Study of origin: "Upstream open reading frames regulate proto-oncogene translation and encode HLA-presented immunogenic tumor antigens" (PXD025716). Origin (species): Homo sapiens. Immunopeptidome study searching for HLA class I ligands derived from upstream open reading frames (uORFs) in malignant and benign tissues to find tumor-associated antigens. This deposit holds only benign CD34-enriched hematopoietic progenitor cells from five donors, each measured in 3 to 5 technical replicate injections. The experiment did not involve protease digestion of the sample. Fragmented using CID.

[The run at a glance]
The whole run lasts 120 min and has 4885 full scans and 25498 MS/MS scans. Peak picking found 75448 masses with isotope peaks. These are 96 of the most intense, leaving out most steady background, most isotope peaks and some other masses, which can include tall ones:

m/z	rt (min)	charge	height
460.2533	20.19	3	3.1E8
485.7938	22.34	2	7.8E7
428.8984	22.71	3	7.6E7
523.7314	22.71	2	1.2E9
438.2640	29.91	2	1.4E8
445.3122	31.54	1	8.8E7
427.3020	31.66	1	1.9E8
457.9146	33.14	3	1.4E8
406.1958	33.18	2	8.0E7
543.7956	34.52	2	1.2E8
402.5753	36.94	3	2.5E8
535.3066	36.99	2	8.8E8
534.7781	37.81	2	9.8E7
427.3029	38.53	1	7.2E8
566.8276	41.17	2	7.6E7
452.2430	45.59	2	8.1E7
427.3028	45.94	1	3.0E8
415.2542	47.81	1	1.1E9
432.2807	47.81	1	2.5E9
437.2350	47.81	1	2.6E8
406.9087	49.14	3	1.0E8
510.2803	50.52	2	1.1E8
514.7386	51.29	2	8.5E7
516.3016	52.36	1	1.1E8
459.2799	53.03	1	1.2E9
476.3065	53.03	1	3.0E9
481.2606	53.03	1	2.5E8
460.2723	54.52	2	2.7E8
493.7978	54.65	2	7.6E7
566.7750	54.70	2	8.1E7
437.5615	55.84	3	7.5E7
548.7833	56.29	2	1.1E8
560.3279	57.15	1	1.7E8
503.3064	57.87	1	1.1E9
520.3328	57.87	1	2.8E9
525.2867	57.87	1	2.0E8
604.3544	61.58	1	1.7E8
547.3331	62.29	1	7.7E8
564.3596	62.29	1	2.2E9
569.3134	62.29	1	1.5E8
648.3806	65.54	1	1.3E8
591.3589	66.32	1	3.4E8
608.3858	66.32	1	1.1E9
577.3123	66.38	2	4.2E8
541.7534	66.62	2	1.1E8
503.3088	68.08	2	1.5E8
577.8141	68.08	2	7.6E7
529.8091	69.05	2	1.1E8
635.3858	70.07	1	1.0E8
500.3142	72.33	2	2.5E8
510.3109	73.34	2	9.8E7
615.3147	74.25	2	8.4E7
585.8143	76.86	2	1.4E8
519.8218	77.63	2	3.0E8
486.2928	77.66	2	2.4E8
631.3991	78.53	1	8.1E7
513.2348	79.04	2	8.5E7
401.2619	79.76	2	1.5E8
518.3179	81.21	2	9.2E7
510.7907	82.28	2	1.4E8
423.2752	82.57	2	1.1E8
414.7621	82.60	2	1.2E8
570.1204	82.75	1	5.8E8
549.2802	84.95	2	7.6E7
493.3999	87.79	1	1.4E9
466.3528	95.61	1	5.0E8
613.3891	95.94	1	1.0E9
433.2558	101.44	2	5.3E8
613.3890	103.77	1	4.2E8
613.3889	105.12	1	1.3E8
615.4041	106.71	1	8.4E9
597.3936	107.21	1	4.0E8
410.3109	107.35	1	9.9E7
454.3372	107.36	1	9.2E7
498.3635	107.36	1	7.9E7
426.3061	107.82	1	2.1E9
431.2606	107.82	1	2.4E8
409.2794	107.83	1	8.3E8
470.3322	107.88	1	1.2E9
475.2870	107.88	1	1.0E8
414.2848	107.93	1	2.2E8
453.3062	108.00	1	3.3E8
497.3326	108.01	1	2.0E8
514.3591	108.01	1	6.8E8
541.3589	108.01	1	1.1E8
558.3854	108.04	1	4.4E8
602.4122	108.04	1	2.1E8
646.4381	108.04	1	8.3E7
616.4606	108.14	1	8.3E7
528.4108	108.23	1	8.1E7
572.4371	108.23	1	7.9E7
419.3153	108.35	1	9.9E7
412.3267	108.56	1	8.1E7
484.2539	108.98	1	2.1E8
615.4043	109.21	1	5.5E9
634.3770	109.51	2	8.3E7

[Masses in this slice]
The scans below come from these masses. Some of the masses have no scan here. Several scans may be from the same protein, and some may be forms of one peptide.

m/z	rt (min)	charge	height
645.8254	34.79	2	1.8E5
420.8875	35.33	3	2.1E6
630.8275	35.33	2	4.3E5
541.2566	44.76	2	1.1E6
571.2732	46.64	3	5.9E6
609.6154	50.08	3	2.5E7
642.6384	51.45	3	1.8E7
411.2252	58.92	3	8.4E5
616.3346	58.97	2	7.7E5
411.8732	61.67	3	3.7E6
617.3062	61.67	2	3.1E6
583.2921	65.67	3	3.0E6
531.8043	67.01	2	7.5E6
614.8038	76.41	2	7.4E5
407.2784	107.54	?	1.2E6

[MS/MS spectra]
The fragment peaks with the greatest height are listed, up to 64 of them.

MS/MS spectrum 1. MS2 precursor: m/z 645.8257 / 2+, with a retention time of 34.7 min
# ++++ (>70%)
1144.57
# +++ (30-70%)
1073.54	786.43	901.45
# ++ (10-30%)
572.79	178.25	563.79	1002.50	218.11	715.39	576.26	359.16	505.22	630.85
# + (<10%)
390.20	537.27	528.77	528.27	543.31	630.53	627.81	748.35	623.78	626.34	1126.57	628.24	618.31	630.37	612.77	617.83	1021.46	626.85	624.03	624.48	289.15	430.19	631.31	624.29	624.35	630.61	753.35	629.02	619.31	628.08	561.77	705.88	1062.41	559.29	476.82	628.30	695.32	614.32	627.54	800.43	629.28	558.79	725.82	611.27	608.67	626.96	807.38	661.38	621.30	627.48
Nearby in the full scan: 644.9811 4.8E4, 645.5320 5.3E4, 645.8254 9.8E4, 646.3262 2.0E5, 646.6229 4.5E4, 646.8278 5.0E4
Peak assignments: y2 (218.11), y3 (289.15), internal TAAD (359.16), y4 (390.20), y5 (505.22), b10-H2O++ (528.27), b10-H2O++ 13C (528.77), b10++ (537.27), b4 (543.31), b11-H2O++ (563.79), b11++ (572.79), y6 (576.26), b5-H2O (626.34), b6 (715.39), y8 (748.35), b7 (786.43), b8 (901.45), b9 (1002.50), y10 (1021.46), b10 (1073.54), b11-H2O (1126.57), b11 (1144.57)
Peptide: LRSWTAADTAAQ
Conf.: 0.99
From: HLA class I histocompatibility antigen, B alpha chain (HLA-B, P01889) (or a close relative)

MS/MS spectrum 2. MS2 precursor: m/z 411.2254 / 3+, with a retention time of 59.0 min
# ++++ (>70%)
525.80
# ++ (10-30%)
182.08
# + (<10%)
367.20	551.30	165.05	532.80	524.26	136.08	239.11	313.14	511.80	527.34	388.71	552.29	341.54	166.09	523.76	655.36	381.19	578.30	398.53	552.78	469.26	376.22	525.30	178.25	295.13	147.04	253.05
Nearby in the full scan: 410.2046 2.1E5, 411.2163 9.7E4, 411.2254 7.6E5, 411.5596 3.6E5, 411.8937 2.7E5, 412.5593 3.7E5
Peak assignments: Y immonium (136.08), y1 (182.08), b6++ (376.22), b7++ (469.26), b4 (524.26), b8++ (525.80), internal KVWL (527.34)
Peptide: GRYFKVWLY
Conf.: 0.99
From: Carnitine O-palmitoyltransferase 1, liver isoform (CPT1A, P50416)

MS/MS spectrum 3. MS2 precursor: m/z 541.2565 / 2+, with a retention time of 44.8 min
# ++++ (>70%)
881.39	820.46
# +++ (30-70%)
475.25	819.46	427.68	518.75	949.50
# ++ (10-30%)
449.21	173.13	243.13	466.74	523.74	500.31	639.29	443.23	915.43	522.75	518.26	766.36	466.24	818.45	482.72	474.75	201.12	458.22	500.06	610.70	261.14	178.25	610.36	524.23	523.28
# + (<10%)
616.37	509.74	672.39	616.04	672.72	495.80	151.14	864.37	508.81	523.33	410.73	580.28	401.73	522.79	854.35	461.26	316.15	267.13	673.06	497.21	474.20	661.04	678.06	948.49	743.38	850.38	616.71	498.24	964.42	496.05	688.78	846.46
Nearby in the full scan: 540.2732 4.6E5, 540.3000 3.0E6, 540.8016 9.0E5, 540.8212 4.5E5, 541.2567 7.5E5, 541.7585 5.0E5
Peak assignments: a2 (173.13), b2 (201.12), b3 (316.15), y4 (443.23), b8-NH3++ (474.20), b8++ (482.72), y5 (580.28), b5 (639.29), y6 (766.36), b7 (850.38), y7-NH3 (864.37), y7 (881.39), b8 (964.42)
Peptide: SLDWHPNNV
Conf.: 0.99
From: Actin-related protein 2/3 complex subunit 1B (ARPC1B, O15143) (or a close relative)

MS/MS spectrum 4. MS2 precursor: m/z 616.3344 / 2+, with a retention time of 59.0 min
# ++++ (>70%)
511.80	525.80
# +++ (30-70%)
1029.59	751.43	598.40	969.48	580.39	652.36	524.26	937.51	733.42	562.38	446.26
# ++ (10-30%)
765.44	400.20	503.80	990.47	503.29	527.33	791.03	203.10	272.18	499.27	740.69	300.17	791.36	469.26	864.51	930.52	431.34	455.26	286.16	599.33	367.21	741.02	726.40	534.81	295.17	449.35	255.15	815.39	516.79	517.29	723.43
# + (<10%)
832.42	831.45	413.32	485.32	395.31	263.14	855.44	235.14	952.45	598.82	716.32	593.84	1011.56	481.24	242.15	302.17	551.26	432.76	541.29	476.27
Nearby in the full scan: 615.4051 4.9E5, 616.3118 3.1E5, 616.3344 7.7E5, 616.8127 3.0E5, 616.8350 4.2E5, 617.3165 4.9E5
The same neutral mass as scan 2, at another charge and at about the same time. Recurring here: that scan's b4, b7++ and b8++.
Peak assignments: y2 (295.17), b6-H2O++ (367.21), b7++ (469.26), y3 (481.24), b8-H2O++ (516.79), b8-NH3++ (517.29), b4 (524.26), b8++ (525.80), internal KVWL (527.33), b5 (652.36), a6 (723.43), b6-H2O (733.42), b6 (751.43), b7 (937.51)
Peptide: GRYFKVWLY
Conf.: 0.99
From: Carnitine O-palmitoyltransferase 1, liver isoform (CPT1A, P50416)
Likely also present: VYNENLVHMI (2+, m/z 616.31): b2 (263.14), y3 (400.20), y4 (499.27), y6 (726.40), b7 (832.42), y7 (855.44), b8 (969.48)

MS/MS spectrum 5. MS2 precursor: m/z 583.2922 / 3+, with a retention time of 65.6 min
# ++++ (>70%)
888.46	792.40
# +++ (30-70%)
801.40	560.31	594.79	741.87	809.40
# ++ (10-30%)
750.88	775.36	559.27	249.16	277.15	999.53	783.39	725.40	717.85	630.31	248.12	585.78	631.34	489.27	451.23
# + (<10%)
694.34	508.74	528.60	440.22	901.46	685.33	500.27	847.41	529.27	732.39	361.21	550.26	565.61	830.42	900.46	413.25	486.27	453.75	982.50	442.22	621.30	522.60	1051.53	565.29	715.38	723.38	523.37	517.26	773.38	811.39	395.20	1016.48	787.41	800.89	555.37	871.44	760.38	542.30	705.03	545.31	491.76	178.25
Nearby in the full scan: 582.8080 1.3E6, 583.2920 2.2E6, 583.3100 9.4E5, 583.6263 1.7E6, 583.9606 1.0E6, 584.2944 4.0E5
Peak assignments: y2 (248.12), y3 (361.21), b8-H2O++ (442.22), b8++ (451.23), y4 (489.27), b9++ (508.74), y5-H2O (542.30), b10-H2O++ (550.26), b10++ (559.27), y5 (560.31), b11-H2O++ (585.78), b11++ (594.79), b12-H2O++ (621.30), b12++ (630.31), y6 (631.34), b13-H2O++ (685.33), b13++ (694.34), y7 (732.39), b14-H2O++ (741.87), b14++ (750.88), y14++ (760.38), b15-H2O++ (792.40), b15++ (801.40), b7 (830.42), y8 (847.41), b8 (901.46), b9 (1016.48)
Peptide: DLRSWTAADTAAQITQ
Conf.: 0.99
From: HLA class I histocompatibility antigen, B alpha chain (HLA-B, P01889) (or a close relative)

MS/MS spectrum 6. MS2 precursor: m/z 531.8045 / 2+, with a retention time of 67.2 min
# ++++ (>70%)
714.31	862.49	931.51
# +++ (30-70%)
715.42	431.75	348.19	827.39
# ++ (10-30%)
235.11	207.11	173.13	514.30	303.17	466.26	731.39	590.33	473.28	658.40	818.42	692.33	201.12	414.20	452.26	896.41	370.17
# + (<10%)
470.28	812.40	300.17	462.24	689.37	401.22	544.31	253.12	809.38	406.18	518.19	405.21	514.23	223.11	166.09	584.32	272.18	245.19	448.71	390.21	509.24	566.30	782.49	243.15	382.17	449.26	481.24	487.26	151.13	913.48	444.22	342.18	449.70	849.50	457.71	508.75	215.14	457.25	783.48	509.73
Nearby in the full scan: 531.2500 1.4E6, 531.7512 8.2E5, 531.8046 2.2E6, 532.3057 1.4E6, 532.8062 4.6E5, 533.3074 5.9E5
Peak assignments: a2 (173.13), b2 (201.12), internal GGK (243.15), y2 (245.19), internal PMI (342.18), b3 (348.19), internal FGGK (390.21), b4 (405.21), y8++ (431.75), b5-H2O (444.22), b9-H2O++ (457.25), b5 (462.24), b9++ (466.26), internal KPMI (470.28), y4 (473.28), b6 (590.33), y6 (658.40), y7 (715.42), b8 (818.42), y8 (862.49), b9 (931.51)
Peptide: SLFGGKPMII
Conf.: 0.99
From: Gelsolin (GSN, P06396)

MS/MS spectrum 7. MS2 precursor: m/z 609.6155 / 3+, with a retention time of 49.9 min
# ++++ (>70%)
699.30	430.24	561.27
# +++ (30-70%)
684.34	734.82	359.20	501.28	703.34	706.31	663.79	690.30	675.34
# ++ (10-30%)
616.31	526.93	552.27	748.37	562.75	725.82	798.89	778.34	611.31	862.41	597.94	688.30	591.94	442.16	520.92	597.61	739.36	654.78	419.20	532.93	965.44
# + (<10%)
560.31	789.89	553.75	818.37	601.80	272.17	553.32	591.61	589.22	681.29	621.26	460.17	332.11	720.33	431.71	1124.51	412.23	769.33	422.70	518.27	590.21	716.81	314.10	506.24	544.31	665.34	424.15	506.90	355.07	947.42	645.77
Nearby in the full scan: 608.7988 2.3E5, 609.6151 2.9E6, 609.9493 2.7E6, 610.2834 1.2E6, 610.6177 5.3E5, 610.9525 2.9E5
Peak assignments: y2 (272.17), b3-H2O (314.10), b3 (332.11), y3 (359.20), y4-H2O (412.23), internal RFD (419.20), b7-H2O++ (422.70), y4 (430.24), b7++ (431.71), b4-H2O (442.16), b4 (460.17), y5 (501.28), internal RFDS (506.24), internal VRFD (518.27), y14+++ (532.93), y10-H2O++ (552.27), b9-H2O++ (553.75), y10++ (561.27), b9++ (562.75), b5-H2O (589.22), b5-NH3 (590.21), y11-H2O++ (601.80), y6 (616.31), b11-H2O++ (654.78), b11++ (663.79), y12-H2O++ (675.34), y12++ (684.34), b6-H2O (688.30), b12-H2O++ (690.30), b12++ (699.30), y7 (703.34), b6 (706.31), b13-H2O++ (725.82), b13++ (734.82), y13-H2O++ (739.36), y13++ (748.37), b14-H2O++ (769.33), b14++ (778.34), y14-H2O++ (789.89), y14++ (798.89), y8 (818.37), b7 (862.41), y9-H2O (947.42), y9 (965.44), b9 (1124.51)
Peptide: DDTQFVRFDSDAASPR
Conf.: 0.99
From: HLA class I histocompatibility antigen, B alpha chain (HLA-B, P01889) (or a close relative)

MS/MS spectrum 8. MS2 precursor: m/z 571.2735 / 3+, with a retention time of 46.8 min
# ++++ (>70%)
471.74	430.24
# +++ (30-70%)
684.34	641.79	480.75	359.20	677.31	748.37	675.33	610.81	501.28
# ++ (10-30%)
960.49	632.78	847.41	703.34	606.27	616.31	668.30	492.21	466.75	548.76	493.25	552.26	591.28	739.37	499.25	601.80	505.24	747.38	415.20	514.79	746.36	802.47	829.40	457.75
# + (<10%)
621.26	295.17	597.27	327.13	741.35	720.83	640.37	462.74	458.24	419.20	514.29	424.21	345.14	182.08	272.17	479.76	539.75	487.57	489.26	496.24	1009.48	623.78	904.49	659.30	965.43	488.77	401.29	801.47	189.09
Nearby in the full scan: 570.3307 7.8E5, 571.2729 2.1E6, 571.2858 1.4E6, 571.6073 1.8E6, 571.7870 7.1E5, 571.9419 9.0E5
Compared with scan 7, the neutral mass is about 115.03 Da lighter. Shared peaks include that scan's y3, y4, y5, y6, y7, y9, y12++ and y13++. Shifted by that mass, divided by the ion's charge: that scan's b4 to 345.14 (b3 here), b6 to 591.28 (b5 here), b7 to 747.38 (b6 here), b9 to 1009.48 (b8 here), b9++ to 505.24 (b8++ here).
Peak assignments: a2 (189.09), y2 (272.17), b3-H2O (327.13), b3 (345.14), y3 (359.20), internal RFD (419.20), y4 (430.24), b4 (492.21), b8-H2O++ (496.24), y13+++ (499.25), y5 (501.28), b8++ (505.24), b9-H2O++ (539.75), b9++ (548.76), y10-H2O++ (552.26), b5 (591.28), b10-H2O++ (597.27), y11-H2O++ (601.80), b10++ (606.27), y11++ (610.81), y6 (616.31), b11-H2O++ (632.78), b11++ (641.79), b12-H2O++ (668.30), y12-H2O++ (675.33), b12++ (677.31), y12++ (684.34), y7 (703.34), b13++ (720.83), y13-H2O++ (739.37), b6 (747.38), y13++ (748.37), y9 (965.43), b8 (1009.48)
Peptide: DTQFVRFDSDAASPR
Conf.: 0.99
From: HLA class I histocompatibility antigen, B alpha chain (HLA-B, P01889) (or a close relative)

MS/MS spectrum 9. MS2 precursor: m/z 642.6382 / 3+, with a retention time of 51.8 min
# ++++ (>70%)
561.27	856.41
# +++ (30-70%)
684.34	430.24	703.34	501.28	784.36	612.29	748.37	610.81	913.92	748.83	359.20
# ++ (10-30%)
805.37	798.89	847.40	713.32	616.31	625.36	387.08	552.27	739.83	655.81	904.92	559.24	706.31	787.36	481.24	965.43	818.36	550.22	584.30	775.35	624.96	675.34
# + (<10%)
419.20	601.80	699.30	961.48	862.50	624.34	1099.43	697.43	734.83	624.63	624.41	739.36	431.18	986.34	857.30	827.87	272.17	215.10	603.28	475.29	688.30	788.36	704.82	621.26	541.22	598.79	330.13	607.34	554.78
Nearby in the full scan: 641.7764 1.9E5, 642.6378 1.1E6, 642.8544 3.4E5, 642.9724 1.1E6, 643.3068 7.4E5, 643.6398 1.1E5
Relative to scan 7, the neutral mass is about 99.07 Da heavier. The peaks in common include that scan's y6, y7, y8, y9, y10++, y12++, y13++ and y14++. Shifted by that mass, divided by the ion's charge: that scan's b3 to 431.18 (b4 here), b4 to 559.24 (b5 here), b6 to 805.37 (b7 here), b7 to 961.48 (b8 here), b7++ to 481.24 (b8++ here).
Peak assignments: b2 (215.10), y2 (272.17), b3 (330.13), y3 (359.20), internal RFD (419.20), y4 (430.24), b4 (431.18), b8++ (481.24), y5 (501.28), b5-H2O (541.22), y10-H2O++ (552.27), b9++ (554.78), b5 (559.24), y10++ (561.27), y11-H2O++ (601.80), b10-H2O++ (603.28), y11++ (610.81), b10++ (612.29), y6 (616.31), b11++ (655.81), y12-H2O++ (675.34), y12++ (684.34), b6-H2O (688.30), y7 (703.34), b6 (706.31), b12++ (713.32), y13-H2O++ (739.36), b13-H2O++ (739.83), y13++ (748.37), b13++ (748.83), b14-H2O++ (775.35), b14++ (784.36), b7-H2O (787.36), y14++ (798.89), b7 (805.37), y8 (818.36), b15++ (827.87), y15-H2O++ (847.40), y15++ (856.41), y16-H2O++ (904.92), y16++ (913.92), b8 (961.48), y9 (965.43)
Peptide: VDDTQFVRFDSDAASPR
Conf.: 0.99
From: HLA class I histocompatibility antigen, B alpha chain (HLA-B, P01889) (or a close relative)

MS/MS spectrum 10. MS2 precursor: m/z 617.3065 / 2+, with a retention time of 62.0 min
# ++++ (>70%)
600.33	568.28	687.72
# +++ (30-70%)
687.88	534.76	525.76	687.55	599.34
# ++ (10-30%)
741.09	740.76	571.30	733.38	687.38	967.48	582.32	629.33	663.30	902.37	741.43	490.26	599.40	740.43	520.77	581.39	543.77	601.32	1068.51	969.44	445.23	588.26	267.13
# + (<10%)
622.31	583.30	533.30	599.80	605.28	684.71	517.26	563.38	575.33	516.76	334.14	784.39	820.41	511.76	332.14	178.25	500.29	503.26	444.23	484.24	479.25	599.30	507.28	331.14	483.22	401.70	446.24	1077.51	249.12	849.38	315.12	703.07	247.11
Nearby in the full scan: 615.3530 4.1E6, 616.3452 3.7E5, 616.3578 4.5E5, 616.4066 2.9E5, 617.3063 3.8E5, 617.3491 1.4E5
Peak assignments: y2-H2O (249.12), y2 (267.13), b6-H2O++ (401.70), y4-H2O (483.22), b7++ (484.24), b3 (490.26), b8-H2O++ (525.76), b4-NH3 (588.26), b4 (605.28), y5 (629.33), b5 (733.38), b6 (820.41), b7 (967.48), y8 (1077.51)
Peptide: RWFDKSFTF
Conf.: 0.99
From: Carnitine O-palmitoyltransferase 1, liver isoform (CPT1A, P50416)

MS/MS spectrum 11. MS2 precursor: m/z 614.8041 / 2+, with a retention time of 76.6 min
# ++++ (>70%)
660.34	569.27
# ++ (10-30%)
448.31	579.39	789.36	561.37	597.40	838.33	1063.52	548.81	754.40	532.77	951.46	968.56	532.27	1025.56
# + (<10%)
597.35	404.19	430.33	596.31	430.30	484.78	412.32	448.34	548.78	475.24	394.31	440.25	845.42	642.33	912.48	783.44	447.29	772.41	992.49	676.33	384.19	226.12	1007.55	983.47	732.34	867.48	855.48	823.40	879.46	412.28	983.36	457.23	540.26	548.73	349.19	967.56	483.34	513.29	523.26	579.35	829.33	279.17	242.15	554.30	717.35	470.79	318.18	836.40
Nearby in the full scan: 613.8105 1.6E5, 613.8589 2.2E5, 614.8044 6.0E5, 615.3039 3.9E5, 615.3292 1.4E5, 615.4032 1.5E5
Peak assignments: internal PQ (226.12), y3 (384.19), internal GQFA (404.19), b4 (440.25), y5 (569.27), b6-H2O (642.33), b6 (660.34), b7 (717.35), y6 (732.34), y7 (789.36), b8 (845.42), b9 (992.49), b10 (1063.52)
Peptide: TLPQGYGQFAF
Conf.: 0.99
From: E3 ubiquitin-protein ligase RNF126 (RNF126, Q9BV68)

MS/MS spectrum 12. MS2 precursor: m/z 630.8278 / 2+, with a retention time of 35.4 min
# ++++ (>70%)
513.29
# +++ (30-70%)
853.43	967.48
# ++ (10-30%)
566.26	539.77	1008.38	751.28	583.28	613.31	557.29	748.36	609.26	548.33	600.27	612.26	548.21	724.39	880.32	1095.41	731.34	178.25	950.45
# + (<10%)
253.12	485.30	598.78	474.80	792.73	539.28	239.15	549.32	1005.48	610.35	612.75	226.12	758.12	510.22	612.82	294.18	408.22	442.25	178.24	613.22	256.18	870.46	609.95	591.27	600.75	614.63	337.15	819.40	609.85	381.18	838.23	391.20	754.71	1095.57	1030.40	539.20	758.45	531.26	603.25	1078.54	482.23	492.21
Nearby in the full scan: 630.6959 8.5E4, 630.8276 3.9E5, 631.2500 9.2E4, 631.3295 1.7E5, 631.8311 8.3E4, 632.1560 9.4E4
Peak assignments: b2-NH3 (239.15), b2 (256.18), y2 (294.18), y3-NH3 (391.20), y3 (408.22), b3 (442.25), a4 (485.30), b4 (513.29), b9-H2O++ (539.28), b9-NH3++ (539.77), internal PNENK (583.28), b5 (610.35), b6 (724.39), y6-NH3 (731.34), y6 (748.36), y7 (819.40), b7 (853.43), b8-NH3 (950.45), b8 (967.48), y8 (1005.48), b9-NH3 (1078.54), b9 (1095.57)
Peptide: VRWAPNENKF
Conf.: 0.99
From: Actin-related protein 2/3 complex subunit 1B (ARPC1B, O15143)

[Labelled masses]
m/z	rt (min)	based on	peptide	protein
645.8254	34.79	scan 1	LRSWTAADTAAQ	HLA-B (or a close relative)
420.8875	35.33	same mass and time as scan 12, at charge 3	VRWAPNENKF	ARPC1B
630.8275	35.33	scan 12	VRWAPNENKF	ARPC1B
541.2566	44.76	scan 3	SLDWHPNNV	ARPC1B (or a close relative)
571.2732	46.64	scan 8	DTQFVRFDSDAASPR	HLA-B (or a close relative)
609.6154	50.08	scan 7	DDTQFVRFDSDAASPR	HLA-B (or a close relative)
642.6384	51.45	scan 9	VDDTQFVRFDSDAASPR	HLA-B (or a close relative)
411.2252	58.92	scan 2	GRYFKVWLY	CPT1A
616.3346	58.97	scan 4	GRYFKVWLY	CPT1A
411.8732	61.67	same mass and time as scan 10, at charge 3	RWFDKSFTF	CPT1A
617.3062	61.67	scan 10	RWFDKSFTF	CPT1A
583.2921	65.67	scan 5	DLRSWTAADTAAQITQ	HLA-B (or a close relative)
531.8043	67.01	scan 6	SLFGGKPMII	GSN
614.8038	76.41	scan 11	TLPQGYGQFAF	RNF126
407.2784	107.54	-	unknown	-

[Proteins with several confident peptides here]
- Scans 1, 5, 7, 8 and 9: 5 peptides of HLA class I histocompatibility antigen, B alpha chain (HLA-B, P01889). These scans cover residues 52-68 and 153-168 of its 362 residues. Each could also come from a close relative.
- Scans 2, 4 and 10: 2 peptides of Carnitine O-palmitoyltransferase 1, liver isoform (CPT1A, P50416). These scans cover residues 340-348 and 451-459 of its 773 residues.
- Scans 3 and 12: 2 peptides of Actin-related protein 2/3 complex subunit 1B (ARPC1B, O15143). These scans cover residues 102-111 and 147-155 of its 372 residues. 1 of the peptides could also come from a close relative.